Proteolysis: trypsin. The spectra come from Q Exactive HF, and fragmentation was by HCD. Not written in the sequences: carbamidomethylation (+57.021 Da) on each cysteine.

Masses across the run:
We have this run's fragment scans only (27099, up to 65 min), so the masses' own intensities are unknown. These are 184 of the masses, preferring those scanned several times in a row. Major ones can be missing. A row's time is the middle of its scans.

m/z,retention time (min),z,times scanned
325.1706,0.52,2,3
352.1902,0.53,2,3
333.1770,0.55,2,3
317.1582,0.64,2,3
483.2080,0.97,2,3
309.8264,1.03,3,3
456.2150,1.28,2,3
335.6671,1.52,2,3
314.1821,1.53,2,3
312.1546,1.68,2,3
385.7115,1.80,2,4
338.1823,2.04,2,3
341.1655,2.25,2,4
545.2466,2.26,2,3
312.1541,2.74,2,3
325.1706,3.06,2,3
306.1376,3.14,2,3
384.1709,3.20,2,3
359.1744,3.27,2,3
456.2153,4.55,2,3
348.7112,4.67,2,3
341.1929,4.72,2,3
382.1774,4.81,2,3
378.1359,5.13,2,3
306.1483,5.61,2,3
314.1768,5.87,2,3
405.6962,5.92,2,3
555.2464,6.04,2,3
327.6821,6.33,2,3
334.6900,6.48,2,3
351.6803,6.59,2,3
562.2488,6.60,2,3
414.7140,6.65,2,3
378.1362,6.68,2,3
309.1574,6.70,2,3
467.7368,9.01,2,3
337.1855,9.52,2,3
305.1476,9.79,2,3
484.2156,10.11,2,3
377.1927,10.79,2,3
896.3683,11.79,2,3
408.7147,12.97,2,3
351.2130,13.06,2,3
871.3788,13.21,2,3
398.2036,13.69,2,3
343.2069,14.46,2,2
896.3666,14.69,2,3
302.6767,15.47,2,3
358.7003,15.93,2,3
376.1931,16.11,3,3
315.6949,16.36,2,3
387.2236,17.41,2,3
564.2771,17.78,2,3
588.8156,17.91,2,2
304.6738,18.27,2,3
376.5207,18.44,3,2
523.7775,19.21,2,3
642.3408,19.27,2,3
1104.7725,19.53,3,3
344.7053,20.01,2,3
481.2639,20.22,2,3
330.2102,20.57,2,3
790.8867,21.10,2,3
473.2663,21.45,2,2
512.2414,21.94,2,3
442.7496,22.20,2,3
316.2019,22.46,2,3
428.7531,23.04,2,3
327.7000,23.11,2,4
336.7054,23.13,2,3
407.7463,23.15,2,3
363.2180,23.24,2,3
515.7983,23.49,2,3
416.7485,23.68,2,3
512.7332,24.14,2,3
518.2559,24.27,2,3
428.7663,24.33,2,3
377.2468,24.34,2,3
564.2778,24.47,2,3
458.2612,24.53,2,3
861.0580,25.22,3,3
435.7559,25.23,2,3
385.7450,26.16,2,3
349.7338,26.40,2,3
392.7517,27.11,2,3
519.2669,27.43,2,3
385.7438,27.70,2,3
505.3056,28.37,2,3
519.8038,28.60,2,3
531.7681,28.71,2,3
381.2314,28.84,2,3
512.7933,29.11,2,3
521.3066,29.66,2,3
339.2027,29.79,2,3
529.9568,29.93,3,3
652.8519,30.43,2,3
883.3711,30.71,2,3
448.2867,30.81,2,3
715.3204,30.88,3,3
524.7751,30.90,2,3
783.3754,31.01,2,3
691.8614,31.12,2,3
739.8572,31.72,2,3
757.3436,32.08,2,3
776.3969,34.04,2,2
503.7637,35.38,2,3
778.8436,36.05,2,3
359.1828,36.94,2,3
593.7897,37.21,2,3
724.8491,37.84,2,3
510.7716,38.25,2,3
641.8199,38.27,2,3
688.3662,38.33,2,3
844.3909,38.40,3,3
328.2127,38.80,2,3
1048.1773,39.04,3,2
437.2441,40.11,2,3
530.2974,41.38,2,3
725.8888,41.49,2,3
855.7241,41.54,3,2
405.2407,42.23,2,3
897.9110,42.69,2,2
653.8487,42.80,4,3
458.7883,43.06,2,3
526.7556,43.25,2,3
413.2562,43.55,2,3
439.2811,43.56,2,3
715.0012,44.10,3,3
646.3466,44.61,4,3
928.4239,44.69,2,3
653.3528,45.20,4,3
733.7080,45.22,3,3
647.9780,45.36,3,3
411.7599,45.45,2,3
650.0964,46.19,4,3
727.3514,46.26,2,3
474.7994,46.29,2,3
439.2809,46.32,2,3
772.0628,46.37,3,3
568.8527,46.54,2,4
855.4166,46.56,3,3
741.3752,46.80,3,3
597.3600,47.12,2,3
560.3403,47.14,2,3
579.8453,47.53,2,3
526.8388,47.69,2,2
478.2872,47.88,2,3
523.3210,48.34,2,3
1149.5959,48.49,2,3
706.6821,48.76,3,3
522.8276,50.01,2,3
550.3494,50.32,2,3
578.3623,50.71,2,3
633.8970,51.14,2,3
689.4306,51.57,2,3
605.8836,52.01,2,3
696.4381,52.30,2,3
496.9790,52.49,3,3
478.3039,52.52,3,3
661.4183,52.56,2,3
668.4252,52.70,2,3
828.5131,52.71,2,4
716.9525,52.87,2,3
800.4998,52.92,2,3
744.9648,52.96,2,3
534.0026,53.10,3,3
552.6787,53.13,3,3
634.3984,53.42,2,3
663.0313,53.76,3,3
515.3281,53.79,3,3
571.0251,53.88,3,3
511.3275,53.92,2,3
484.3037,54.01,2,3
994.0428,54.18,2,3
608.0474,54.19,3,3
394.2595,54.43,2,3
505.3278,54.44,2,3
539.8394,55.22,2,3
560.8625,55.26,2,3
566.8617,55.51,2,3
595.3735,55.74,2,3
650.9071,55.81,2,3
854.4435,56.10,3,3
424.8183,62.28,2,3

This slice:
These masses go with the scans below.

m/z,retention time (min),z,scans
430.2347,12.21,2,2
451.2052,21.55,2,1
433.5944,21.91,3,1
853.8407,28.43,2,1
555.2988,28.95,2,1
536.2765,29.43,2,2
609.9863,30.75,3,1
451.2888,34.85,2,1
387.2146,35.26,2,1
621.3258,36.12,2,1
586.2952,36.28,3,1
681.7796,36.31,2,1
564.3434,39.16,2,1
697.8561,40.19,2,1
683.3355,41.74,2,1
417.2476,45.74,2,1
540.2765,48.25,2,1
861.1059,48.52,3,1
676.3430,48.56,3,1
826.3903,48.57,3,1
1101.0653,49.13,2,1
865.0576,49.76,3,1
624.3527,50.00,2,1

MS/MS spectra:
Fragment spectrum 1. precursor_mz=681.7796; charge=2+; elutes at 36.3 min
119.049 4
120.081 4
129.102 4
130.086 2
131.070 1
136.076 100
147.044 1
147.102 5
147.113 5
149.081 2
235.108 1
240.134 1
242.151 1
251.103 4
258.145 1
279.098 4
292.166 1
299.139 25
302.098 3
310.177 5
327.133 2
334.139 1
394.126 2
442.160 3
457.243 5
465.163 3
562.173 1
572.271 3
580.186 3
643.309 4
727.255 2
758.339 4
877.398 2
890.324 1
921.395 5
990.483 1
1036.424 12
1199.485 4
Suggested sequence: YYDYDADFYK - very strong
Explained peaks:
147.113  y1
310.177  y2
457.243  y3
572.271  y4
643.309  y5
758.339  y6
921.395  y7
1036.424  y8
1199.485  y9
327.133  b2
442.160  b3
129.102  y1-H2O
130.086  y1-NH3
292.166  y2-H2O
299.139  a2
251.103  YD-CO internal
279.098  YD internal
302.098  DAD internal
334.139  ADF internal
394.126  DYD internal
465.163  DYDA internal
120.081  Imm-F
136.076  Imm-Y

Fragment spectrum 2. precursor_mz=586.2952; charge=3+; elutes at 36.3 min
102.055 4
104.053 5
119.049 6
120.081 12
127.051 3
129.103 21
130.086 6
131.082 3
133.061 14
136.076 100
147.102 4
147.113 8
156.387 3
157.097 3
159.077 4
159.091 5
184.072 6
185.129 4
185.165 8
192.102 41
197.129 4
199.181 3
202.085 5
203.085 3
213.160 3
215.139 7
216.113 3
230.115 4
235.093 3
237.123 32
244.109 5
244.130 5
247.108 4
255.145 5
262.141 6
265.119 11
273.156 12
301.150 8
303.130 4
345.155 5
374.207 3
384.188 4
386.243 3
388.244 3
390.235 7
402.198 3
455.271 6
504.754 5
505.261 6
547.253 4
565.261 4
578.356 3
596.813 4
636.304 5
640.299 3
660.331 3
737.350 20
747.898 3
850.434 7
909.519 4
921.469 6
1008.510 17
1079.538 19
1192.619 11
Suggested sequence: YTGSGVLASAITMDKDK - very strong
Explained peaks:
147.113  y1
262.141  y2
390.235  y3
505.261  y4
636.304  y5
737.350  y6
850.434  y7
921.469  y8
1008.510  y9
504.754  y9(2+)
1079.538  y10
1192.619  y11
596.813  y11(2+)
265.119  b2
565.261  b6
129.103  y1-H2O
130.086  y1-NH3
244.130  y2-H2O
247.108  b2-H2O
547.253  b6-H2O
660.331  b7-H2O
237.123  a2
131.082  TG-CO internal
157.097  GV internal
159.077  TG internal
185.129  LA internal
185.165  VL-CO internal
197.129  IT-H2O internal
213.160  VL internal
215.139  IT internal
230.115  ASA internal
301.150  GSGV internal
303.130  TGSG internal
104.053  Imm-M
136.076  Imm-Y

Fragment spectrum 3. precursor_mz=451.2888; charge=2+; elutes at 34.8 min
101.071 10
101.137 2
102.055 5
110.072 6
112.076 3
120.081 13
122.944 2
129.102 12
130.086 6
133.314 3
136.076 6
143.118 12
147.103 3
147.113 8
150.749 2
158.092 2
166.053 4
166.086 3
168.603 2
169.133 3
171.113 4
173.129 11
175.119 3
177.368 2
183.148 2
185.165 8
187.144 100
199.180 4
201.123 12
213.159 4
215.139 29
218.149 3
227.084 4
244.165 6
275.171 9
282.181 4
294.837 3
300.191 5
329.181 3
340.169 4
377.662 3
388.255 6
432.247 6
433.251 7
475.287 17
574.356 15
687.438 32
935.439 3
Suggested sequence: TLLVSLGAK - very strong
Explained peaks:
147.113  y1
218.149  y2
275.171  y3
388.255  y4
475.287  y5
574.356  y6
687.438  y7
215.139  b2
129.102  y1-H2O
130.086  y1-NH3
201.123  y2-NH3
187.144  a2
143.118  LG-CO internal
171.113  LG internal
185.165  LV-CO internal
213.159  LV internal
282.181  LVS-H2O internal
300.191  LVS internal
329.181  SLGA internal

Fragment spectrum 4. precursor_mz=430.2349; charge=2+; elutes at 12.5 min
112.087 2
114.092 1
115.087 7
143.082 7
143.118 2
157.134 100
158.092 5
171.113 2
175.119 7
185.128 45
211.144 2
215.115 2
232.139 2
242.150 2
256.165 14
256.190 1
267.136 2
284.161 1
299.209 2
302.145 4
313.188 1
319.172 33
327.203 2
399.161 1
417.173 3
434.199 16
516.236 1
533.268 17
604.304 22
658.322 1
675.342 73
Suggested sequence: AIAAVDSGR - very strong
Explained peaks:
175.119  y1
232.139  y2
319.172  y3
434.199  y4
533.268  y5
267.136  y5(2+)
604.304  y6
675.342  y7
185.128  b2
256.165  b3
327.203  b4
158.092  y1-NH3
215.115  y2-NH3
302.145  y3-NH3
417.173  y4-NH3
516.236  y5-NH3
157.134  a2
299.209  a4
115.087  AA-CO internal
143.082  AA internal
143.118  AV-CO internal
171.113  AV internal
242.150  AAV internal
112.087  Imm-R-NH3

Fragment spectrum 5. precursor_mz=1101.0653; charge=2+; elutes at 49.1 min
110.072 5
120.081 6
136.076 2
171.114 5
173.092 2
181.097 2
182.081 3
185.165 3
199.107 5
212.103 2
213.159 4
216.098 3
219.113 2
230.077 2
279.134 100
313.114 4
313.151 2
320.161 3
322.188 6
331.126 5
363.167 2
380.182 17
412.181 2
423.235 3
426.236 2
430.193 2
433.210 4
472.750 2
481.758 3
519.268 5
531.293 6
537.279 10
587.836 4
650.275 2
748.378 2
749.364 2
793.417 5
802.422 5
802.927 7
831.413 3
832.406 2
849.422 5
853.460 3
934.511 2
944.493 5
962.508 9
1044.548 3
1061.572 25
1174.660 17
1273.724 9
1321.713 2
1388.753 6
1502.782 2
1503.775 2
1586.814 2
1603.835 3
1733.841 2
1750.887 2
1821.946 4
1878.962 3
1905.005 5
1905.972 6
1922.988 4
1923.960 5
Suggested sequence: IAHTNPNTLVIVDNTFATPY - very strong
Explained peaks:
182.081  y1
279.134  y2
380.182  y3
322.188  b3
423.235  b4
537.279  b5
748.378  b7
849.422  b8
962.508  b9
1061.572  b10
531.293  b10(2+)
1174.660  b11
587.836  b11(2+)
1273.724  b12
1388.753  b13
1502.782  b14
1603.835  b15
802.422  b15(2+)
1821.946  b17
1922.988  b18
433.210  y4-H2O
519.268  b5-H2O
831.413  b8-H2O
832.406  b8-NH3
944.493  b9-H2O
1044.548  b10-NH3
1586.814  b15-NH3
793.417  b15-H2O(2+)
1905.005  b18-H2O
1905.972  b18-NH3
934.511  a9
171.114  TP-CO internal
173.092  AT internal
181.097  TP-H2O internal
185.165  LV-CO internal
199.107  TP internal
212.103  NP internal
213.159  LV internal
216.098  TN internal
219.113  FA internal
230.077  DN internal
313.114  DNT-H2O internal
313.151  TNP internal
320.161  TFA internal
331.126  DNT internal
363.167  NTF internal
426.236  PNTL internal
430.193  VDNT internal
110.072  Imm-H
120.081  Imm-F
136.076  Imm-Y
802.927  b15(2+)+i
1503.775  b14+i

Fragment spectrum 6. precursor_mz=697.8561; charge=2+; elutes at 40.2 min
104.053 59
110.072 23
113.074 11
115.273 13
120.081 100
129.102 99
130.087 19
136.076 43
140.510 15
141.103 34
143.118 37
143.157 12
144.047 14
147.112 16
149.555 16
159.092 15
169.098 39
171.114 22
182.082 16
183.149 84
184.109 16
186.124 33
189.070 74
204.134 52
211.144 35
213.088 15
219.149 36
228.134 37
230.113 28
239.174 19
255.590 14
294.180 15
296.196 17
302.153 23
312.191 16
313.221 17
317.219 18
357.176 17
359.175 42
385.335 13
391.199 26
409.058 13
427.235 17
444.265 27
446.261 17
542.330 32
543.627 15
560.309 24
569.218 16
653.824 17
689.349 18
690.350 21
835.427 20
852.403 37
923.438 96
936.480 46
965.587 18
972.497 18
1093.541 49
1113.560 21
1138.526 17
Suggested sequence: MGLGIAYENELGK - very strong
Explained peaks:
147.112  y1
204.134  y2
317.219  y3
446.261  y4
560.309  y5
689.349  y6
852.403  y7
923.438  y8
1093.541  y10
189.070  b2
302.153  b3
359.175  b4
129.102  y1-H2O
130.087  y1-NH3
186.124  y2-H2O
228.134  GLG internal
357.176  NEL internal
104.053  Imm-M
136.076  Imm-Y

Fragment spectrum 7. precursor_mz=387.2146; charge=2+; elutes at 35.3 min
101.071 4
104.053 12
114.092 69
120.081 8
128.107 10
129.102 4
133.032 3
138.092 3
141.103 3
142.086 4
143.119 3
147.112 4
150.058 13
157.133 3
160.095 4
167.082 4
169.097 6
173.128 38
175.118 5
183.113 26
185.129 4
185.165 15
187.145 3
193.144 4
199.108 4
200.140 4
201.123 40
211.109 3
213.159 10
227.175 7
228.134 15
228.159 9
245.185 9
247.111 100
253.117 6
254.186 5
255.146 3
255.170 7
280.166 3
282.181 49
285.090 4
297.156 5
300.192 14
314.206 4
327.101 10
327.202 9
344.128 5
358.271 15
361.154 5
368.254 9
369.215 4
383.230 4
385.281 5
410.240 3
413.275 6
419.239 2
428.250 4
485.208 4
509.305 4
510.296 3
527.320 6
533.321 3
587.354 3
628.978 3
Suggested sequence: VTVINPM - strong
Explained peaks:
150.058  y1
247.111  y2
361.154  y3
201.123  b2
300.192  b3
413.275  b4
527.320  b5
344.128  y3-NH3
183.113  b2-H2O
282.181  b3-H2O
509.305  b5-H2O
510.296  b5-NH3
173.128  a2
385.281  a4
185.165  VI-CO internal
200.140  IN-CO internal
213.159  VI internal
228.134  IN internal
314.206  TVI internal
327.202  VIN internal
428.250  TVIN internal
104.053  Imm-M

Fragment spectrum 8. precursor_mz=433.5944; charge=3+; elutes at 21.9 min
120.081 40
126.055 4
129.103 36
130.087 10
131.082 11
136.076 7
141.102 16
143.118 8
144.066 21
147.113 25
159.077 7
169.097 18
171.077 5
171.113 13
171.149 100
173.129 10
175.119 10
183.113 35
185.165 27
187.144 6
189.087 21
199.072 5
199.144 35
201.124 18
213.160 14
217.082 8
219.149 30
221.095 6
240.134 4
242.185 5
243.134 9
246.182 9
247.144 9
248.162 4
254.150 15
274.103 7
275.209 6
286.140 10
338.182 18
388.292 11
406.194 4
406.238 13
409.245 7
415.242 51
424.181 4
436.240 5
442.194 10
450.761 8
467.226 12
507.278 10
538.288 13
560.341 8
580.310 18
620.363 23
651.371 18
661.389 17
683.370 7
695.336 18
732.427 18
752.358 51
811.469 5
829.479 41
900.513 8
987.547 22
Suggested sequence: VVLSAAATAAPSLK - strong
Explained peaks:
147.113  y1
829.479  y9
415.242  y9(2+)
900.513  y10
450.761  y10(2+)
987.547  y11
199.144  b2
129.103  y1-H2O
130.087  y1-NH3
242.185  y2-H2O
811.469  y9-H2O
406.238  y9-H2O(2+)
171.149  a2
240.134  AAP internal

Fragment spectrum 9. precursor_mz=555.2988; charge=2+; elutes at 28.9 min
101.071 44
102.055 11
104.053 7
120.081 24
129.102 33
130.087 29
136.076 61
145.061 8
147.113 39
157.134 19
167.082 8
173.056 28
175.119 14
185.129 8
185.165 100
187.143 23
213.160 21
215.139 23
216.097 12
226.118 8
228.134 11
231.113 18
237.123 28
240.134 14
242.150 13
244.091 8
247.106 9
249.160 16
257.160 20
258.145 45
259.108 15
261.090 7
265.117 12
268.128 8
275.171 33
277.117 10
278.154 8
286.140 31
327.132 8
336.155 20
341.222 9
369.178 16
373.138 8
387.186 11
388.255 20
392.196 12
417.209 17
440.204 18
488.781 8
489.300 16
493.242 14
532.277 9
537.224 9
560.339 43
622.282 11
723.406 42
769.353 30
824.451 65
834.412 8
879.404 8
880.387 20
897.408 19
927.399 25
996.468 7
Suggested sequence: DGLTYATLQK - strong
Explained peaks:
147.113  y1
275.171  y2
388.255  y3
489.300  y4
560.339  y5
723.406  y6
824.451  y7
173.056  b2
286.140  b3
387.186  b4
129.102  y1-H2O
130.087  y1-NH3
257.160  y2-H2O
488.781  y9-H2O(2+)
268.128  b3-H2O
369.178  b4-H2O
145.061  a2
258.145  a3
336.155  TYA internal
101.071  Imm-Q
136.076  Imm-Y

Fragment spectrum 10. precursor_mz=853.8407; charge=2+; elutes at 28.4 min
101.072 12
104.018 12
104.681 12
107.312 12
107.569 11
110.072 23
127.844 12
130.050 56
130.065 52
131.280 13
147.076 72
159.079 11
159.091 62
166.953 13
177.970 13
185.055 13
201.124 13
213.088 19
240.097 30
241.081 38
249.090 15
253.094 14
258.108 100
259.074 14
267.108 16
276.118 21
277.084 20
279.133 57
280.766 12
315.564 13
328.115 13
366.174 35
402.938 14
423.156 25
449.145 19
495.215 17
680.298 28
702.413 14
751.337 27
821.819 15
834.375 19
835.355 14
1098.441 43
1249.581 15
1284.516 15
Suggested sequence: EVHEGQATMDWM(ox)EQ - very strong
Explained peaks:
147.076  y1
276.118  y2
423.156  y3
366.174  b3
495.215  b4
680.298  b6
751.337  b7
1098.441  b10
1284.516  b11
130.050  y1-NH3
258.108  y2-H2O
834.375  b8-H2O
835.355  b8-NH3
201.124  a2
249.090  M(ox)E-CO internal
259.074  M(ox)E-H2O internal
267.108  HE internal
277.084  M(ox)E internal
449.145  DWM(ox) internal
101.072  Imm-Q
110.072  Imm-H
159.091  Imm-W

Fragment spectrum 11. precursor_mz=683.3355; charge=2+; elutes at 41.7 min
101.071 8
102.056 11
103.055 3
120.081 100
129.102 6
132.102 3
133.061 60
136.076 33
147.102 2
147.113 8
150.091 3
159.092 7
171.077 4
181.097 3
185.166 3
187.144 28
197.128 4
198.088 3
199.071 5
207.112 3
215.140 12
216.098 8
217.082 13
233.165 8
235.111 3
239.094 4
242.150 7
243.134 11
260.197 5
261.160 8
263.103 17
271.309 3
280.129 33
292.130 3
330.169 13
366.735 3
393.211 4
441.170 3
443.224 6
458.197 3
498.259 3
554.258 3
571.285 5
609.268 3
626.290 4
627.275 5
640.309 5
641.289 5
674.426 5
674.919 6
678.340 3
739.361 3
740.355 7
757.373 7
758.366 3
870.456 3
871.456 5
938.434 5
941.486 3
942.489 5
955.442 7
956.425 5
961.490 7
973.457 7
Suggested sequence: ITNNQSVSELFN - very strong
Explained peaks:
133.061  y1
280.129  y2
393.211  y3
215.140  b2
443.224  b4
571.285  b5
757.373  b7
973.457  b9
263.103  y2-NH3
197.128  b2-H2O
554.258  b5-NH3
640.309  b6-H2O
641.289  b6-NH3
740.355  b7-NH3
955.442  b9-H2O
956.425  b9-NH3
187.144  a2
198.088  TN-H2O internal
199.071  SE-H2O internal
216.098  TN internal
217.082  SE internal
233.165  LF-CO internal
243.134  EL internal
261.160  LF internal
458.197  TNNQ internal
101.071  Imm-Q
102.056  Imm-E
120.081  Imm-F

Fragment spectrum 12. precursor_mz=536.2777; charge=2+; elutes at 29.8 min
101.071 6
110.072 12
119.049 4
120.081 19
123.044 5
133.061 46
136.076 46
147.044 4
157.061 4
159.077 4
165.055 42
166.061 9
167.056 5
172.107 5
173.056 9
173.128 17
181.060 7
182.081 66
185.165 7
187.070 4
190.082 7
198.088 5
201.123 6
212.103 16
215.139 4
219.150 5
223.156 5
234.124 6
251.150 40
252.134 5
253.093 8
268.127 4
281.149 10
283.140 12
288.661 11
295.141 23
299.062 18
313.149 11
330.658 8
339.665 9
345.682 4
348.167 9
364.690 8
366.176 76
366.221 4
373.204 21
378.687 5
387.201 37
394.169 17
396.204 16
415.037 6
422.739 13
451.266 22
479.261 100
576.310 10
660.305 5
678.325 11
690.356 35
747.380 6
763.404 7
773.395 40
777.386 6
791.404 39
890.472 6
Suggested sequence: LHDIPNTVY - very strong
Explained peaks:
182.081  y1
281.149  y2
251.150  b2
366.176  b3
479.261  b4
576.310  b5
288.661  b5(2+)
690.356  b6
345.682  b6(2+)
791.404  b7
396.204  b7(2+)
890.472  b8
348.167  b3-H2O
773.395  b7-H2O
387.201  b7-H2O(2+)
223.156  a2
451.266  a4
763.404  a7
173.128  TV-CO internal
201.123  TV internal
212.103  PN internal
253.093  HD internal
295.141  PNT-H2O internal
313.149  PNT internal
110.072  Imm-H
136.076  Imm-Y

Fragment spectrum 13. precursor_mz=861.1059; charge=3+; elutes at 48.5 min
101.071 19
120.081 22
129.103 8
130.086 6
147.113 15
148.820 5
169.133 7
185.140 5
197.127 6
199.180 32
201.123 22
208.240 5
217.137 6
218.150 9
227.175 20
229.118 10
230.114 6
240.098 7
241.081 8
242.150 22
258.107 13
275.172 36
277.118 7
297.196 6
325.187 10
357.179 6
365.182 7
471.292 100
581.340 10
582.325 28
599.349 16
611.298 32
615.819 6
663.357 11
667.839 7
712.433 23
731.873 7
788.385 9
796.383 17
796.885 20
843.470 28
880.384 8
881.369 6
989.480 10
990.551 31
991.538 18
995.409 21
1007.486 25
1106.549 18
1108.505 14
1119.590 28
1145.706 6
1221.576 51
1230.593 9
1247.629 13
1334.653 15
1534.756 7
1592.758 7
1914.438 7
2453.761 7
Suggested sequence: ILNGGAHADSAVDLQEFMIQPVGAK - very strong
Explained peaks:
147.113  y1
218.150  y2
275.172  y3
471.292  y5
599.349  y6
712.433  y7
843.470  y8
990.551  y9
1119.590  y10
1247.629  y11
227.175  b2
663.357  b7
1007.486  b11
1106.549  b12
1221.576  b13
611.298  b13(2+)
1334.653  b14
667.839  b14(2+)
731.873  b15(2+)
796.383  b16(2+)
129.103  y1-H2O
130.086  y1-NH3
201.123  y2-NH3
582.325  y6-NH3
615.819  y11-NH3(2+)
989.480  b11-H2O
199.180  a2
169.133  PV-CO internal
197.127  PV internal
229.118  DL internal
230.114  QE-CO internal
240.098  QE-H2O internal
242.150  LQ internal
258.107  QE internal
277.118  EF internal
325.187  QPV internal
357.179  DLQ internal
101.071  Imm-Q
120.081  Imm-F
796.885  b16(2+)+i

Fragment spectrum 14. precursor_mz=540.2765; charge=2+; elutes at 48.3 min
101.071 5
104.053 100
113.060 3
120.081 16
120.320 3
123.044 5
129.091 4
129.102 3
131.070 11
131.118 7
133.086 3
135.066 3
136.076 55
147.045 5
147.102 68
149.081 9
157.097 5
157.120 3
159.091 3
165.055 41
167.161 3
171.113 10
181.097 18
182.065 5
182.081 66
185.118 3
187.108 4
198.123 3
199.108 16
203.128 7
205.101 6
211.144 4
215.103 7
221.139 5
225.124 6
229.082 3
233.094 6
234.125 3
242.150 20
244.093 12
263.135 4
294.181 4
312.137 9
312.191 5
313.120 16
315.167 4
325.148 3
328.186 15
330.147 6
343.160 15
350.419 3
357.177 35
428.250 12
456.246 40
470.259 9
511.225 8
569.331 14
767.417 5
Suggested sequence: IQDVLPTMY - very strong
Explained peaks:
182.081  y1
313.120  y2
511.225  y4
242.150  b2
357.177  b3
456.246  b4
569.331  b5
225.124  b2-NH3
428.250  a4
171.113  PT-CO internal
181.097  PT-H2O internal
187.108  DV-CO internal
199.108  PT internal
205.101  TM-CO internal
211.144  LP internal
215.103  DV internal
233.094  TM internal
244.093  QD internal
294.181  LPT-H2O internal
312.137  PTM-H2O internal
312.191  LPT internal
328.186  DVL internal
330.147  PTM internal
343.160  QDV internal
101.071  Imm-Q
104.053  Imm-M
136.076  Imm-Y

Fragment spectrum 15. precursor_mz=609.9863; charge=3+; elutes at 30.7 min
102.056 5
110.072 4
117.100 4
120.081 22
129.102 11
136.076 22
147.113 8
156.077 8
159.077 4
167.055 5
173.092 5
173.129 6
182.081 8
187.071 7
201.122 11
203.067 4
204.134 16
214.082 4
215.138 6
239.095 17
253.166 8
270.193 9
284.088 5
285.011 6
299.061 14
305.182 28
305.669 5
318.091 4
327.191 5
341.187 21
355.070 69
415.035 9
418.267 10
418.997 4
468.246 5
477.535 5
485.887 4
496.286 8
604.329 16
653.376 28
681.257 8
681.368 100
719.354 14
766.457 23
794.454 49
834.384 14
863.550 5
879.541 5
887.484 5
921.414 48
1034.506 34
Suggested sequence: IRPENAILSDDGEITGK - very strong
Explained peaks:
147.113  y1
204.134  y2
305.182  y3
418.267  y4
604.329  y6
719.354  y7
834.384  y8
921.414  y9
1034.506  y10
270.193  b2
496.286  b4
305.669  b5(2+)
681.368  b6
341.187  b6(2+)
794.454  b7
129.102  y1-H2O
201.122  y4-NH3(2+)
253.166  b2-NH3
653.376  a6
766.457  a7
159.077  TG internal
187.071  GE internal
203.067  SD internal
215.138  IT internal
318.091  SDD internal
102.056  Imm-E

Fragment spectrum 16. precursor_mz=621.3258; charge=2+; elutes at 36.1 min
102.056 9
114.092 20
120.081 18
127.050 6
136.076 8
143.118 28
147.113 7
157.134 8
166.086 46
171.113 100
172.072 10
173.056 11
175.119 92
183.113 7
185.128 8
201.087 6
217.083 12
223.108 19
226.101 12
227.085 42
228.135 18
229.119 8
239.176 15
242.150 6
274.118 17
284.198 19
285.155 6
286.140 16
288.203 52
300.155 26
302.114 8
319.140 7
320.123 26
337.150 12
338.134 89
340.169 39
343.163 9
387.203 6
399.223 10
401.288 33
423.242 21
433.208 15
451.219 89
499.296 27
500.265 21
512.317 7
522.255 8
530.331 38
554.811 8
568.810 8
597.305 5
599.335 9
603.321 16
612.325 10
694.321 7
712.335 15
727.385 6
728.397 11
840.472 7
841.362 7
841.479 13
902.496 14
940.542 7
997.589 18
Suggested sequence: IGPHCFELLR - very strong
Explained peaks:
175.119  y1
288.203  y2
401.288  y3
530.331  y4
171.113  b2
841.362  b7
512.317  y4-H2O
143.118  a2
612.325  parent-H2O(2+)
102.056  Imm-E
120.081  Imm-F
Probably mixed in: VAEVLQVPPMR, 2+, precursor 619.85. Ions: b3 300.155, b4 399.223, y4 500.265, y5 599.335, y7 840.472

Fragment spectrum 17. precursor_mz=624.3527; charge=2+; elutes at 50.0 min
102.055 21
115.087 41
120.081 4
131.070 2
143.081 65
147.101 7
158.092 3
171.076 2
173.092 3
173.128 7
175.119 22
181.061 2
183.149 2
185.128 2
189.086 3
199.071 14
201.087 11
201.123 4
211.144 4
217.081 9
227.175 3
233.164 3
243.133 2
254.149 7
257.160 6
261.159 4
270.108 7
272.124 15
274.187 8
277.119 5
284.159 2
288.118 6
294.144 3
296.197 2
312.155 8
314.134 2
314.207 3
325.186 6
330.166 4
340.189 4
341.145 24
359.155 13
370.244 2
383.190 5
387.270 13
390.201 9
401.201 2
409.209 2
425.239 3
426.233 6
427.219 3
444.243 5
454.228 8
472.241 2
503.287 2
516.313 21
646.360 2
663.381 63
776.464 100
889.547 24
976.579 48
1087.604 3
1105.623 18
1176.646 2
Suggested sequence: AAESILFEIVR - very strong
Explained peaks:
175.119  y1
274.187  y2
387.270  y3
516.313  y4
663.381  y5
776.464  y6
889.547  y7
976.579  y8
1105.623  y9
143.081  b2
272.124  b3
359.155  b4
472.241  b5
158.092  y1-NH3
257.160  y2-NH3
370.244  y3-NH3
646.360  y5-NH3
1087.604  y9-H2O
341.145  b4-H2O
454.228  b5-H2O
115.087  a2
444.243  a5
173.092  AE-CO internal
173.128  SI-CO internal
189.086  ES-CO internal
199.071  ES-H2O internal
201.087  AE internal
201.123  SI internal
217.081  ES internal
227.175  IL internal
233.164  LF-CO internal
243.133  EI internal
261.159  LF internal
270.108  AES-H2O internal
277.119  FE internal
288.118  AES internal
296.197  SIL-H2O internal
312.155  ESI-H2O internal
314.207  SIL internal
330.166  ESI internal
390.201  LFE internal
401.201  AESI internal
503.287  ILFE internal
102.055  Imm-E
120.081  Imm-F

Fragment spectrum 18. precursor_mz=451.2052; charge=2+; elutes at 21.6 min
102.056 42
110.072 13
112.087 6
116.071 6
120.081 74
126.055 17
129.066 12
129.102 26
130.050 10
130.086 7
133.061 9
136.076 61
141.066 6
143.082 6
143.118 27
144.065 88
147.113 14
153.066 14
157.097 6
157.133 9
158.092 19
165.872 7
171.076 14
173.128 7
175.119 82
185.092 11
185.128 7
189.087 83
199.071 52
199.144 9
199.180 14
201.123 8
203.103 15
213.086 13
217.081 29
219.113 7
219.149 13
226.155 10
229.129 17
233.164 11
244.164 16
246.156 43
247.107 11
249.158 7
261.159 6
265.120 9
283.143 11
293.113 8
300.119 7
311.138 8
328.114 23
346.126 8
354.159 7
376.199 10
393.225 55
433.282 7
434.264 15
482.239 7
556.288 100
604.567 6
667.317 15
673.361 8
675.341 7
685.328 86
Suggested sequence: DTEYFAR - very strong
Explained peaks:
175.119  y1
246.156  y2
393.225  y3
556.288  y4
685.328  y5
217.081  b2
346.126  b3
158.092  y1-NH3
229.129  y2-NH3
376.199  y3-NH3
667.317  y5-H2O
199.071  b2-H2O
328.114  b3-H2O
189.087  a2
219.113  FA internal
265.120  EY-CO internal
283.143  YF-CO internal
293.113  EY internal
311.138  YF internal
102.056  Imm-E
112.087  Imm-R-NH3
120.081  Imm-F
136.076  Imm-Y

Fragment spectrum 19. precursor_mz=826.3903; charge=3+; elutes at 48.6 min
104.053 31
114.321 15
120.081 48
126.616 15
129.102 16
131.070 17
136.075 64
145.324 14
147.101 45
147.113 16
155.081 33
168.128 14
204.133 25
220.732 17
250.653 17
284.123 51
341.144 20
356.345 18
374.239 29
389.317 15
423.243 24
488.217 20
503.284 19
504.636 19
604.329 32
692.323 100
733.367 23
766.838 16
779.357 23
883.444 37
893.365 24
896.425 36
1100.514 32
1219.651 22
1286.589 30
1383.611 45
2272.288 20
Suggested sequence: VYDNSTVMLAPGEGFYETEGLGK - very strong
Explained peaks:
147.113  y1
204.133  y2
374.239  y4
503.284  y5
604.329  y6
733.367  y7
896.425  y8
1100.514  y10
1286.589  y12
692.323  y13(2+)
779.357  b7
129.102  y1-H2O
893.365  b8-NH3
155.081  PG internal
284.123  PGE internal
341.144  PGEG internal
104.053  Imm-M
120.081  Imm-F
136.075  Imm-Y

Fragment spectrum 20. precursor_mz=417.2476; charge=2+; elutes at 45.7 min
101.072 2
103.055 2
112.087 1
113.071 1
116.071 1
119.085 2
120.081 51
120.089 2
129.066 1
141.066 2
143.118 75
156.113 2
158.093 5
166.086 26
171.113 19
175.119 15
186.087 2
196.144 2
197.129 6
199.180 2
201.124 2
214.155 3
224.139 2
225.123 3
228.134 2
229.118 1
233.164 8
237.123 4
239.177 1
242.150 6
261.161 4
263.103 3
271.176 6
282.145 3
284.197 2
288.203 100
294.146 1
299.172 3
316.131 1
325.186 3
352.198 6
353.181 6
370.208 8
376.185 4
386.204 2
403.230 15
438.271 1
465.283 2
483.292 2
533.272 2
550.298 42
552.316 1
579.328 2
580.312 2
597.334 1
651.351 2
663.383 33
Suggested sequence: GLIFDLR - very strong
Explained peaks:
175.119  y1
288.203  y2
403.230  y3
550.298  y4
663.383  y5
171.113  b2
284.197  b3
158.093  y1-NH3
271.176  y2-NH3
386.204  y3-NH3
533.272  y4-NH3
143.118  a2
201.124  DL-CO internal
229.118  DL internal
233.164  IF-CO internal
261.161  IF internal
263.103  FD internal
376.185  IFD internal
112.087  Imm-R-NH3
120.081  Imm-F

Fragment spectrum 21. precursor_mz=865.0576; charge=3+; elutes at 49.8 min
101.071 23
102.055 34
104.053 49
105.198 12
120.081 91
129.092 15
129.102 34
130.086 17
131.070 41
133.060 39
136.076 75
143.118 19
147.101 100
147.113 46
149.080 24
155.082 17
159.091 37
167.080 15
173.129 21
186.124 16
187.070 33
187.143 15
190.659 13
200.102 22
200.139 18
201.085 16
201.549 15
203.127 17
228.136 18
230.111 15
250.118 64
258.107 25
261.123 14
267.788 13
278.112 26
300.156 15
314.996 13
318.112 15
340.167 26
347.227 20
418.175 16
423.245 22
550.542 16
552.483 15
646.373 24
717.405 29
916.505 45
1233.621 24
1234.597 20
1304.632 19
Suggested sequence: NYSGDVMNFEMAGEMAQAEGITVK as its M+1 isotope - strong
Explained peaks:
147.113  y1
347.227  y3
646.373  y6
717.405  y7
423.245  y8(2+)
916.505  y9
1233.621  y12
1304.632  y13
278.112  b2
129.102  y1-H2O
130.086  y1-NH3
250.118  a2
187.070  GE internal
200.102  AQ internal
201.085  AE internal
258.107  AGE internal
300.156  EGI internal
318.112  GEM internal
101.071  Imm-Q
102.055  Imm-E
104.053  Imm-M
120.081  Imm-F
136.076  Imm-Y

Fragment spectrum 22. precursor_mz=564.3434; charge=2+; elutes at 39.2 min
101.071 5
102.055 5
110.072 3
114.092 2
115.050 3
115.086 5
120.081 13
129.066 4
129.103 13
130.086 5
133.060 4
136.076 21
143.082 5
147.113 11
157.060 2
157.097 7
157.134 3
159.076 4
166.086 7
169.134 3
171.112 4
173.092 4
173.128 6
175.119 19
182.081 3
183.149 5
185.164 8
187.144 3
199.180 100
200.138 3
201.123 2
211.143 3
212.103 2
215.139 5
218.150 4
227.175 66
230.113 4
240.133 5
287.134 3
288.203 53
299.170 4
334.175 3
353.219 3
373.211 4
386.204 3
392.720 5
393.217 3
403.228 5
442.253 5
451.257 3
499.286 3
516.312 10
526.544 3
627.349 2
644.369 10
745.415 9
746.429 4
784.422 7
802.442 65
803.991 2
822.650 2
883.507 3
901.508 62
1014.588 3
Suggested sequence: LLVGTQIDLR - very strong
Explained peaks:
175.119  y1
288.203  y2
403.228  y3
516.312  y4
644.369  y5
745.415  y6
373.211  y6(2+)
802.442  y7
901.508  y8
451.257  y8(2+)
1014.588  y9
227.175  b2
386.204  y3-NH3
499.286  y4-NH3
627.349  y5-NH3
784.422  y7-H2O
392.720  y7-H2O(2+)
883.507  y8-H2O
442.253  y8-H2O(2+)
199.180  a2
129.103  VG-CO internal
157.097  VG internal
159.076  GT internal
212.103  TQ-H2O internal
230.113  TQ internal
287.134  GTQ internal
101.071  Imm-Q

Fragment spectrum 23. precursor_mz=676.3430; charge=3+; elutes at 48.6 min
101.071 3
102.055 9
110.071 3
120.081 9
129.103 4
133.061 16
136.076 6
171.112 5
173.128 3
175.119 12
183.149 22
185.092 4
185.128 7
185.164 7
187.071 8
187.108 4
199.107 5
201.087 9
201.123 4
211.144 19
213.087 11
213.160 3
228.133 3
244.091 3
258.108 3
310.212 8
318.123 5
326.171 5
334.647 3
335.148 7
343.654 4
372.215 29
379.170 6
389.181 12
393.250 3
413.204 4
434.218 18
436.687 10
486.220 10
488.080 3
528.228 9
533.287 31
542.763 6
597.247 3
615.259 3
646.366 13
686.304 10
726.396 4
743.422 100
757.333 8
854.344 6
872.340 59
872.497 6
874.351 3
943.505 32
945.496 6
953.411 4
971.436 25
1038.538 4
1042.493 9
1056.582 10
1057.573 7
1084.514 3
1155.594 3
Suggested sequence: PDISDSAADVLAEPIVVCR - very strong
Explained peaks:
175.119  y1
335.148  y2
434.218  y3
533.287  y4
646.366  y5
743.422  y6
372.215  y6(2+)
943.505  y8
1056.582  y9
213.087  b2
326.171  b3
413.204  b4
528.228  b5
615.259  b6
686.304  b7
757.333  b8
971.436  b10
1084.514  b11
318.123  y2-NH3
726.396  y6-NH3
597.247  b6-H2O
854.344  b9-H2O
953.411  b10-H2O
185.092  a2
173.128  IS-CO internal
183.149  PI-CO internal
185.128  LA internal
185.164  VL-CO internal
187.071  AD internal
201.087  AE internal
201.123  IS internal
211.144  PI internal
213.160  VL internal
258.108  AAD internal
310.212  PIV internal
102.055  Imm-E

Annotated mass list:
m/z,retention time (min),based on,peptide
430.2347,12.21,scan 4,AIAAVDSGR
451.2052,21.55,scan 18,DTEYFAR
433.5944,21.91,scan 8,VVLSAAATAAPSLK
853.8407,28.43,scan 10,EVHEGQATMDWM(ox)EQ
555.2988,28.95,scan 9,DGLTYATLQK
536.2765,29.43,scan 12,LHDIPNTVY
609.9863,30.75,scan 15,IRPENAILSDDGEITGK
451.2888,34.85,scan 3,TLLVSLGAK
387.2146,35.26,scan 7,VTVINPM
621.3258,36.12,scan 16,IGPHCFELLR
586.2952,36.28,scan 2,YTGSGVLASAITMDKDK
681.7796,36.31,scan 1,YYDYDADFYK
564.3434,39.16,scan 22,LLVGTQIDLR
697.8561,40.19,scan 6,MGLGIAYENELGK
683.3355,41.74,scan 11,ITNNQSVSELFN
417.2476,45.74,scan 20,GLIFDLR
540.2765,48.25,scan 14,IQDVLPTMY
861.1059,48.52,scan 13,ILNGGAHADSAVDLQEFMIQPVGAK
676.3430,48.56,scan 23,PDISDSAADVLAEPIVVCR
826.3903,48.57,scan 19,VYDNSTVMLAPGEGFYETEGLGK
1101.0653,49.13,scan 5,IAHTNPNTLVIVDNTFATPY
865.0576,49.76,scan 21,NYSGDVMNFEMAGEMAQAEGITVK as its M+1 isotope
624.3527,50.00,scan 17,AAESILFEIVR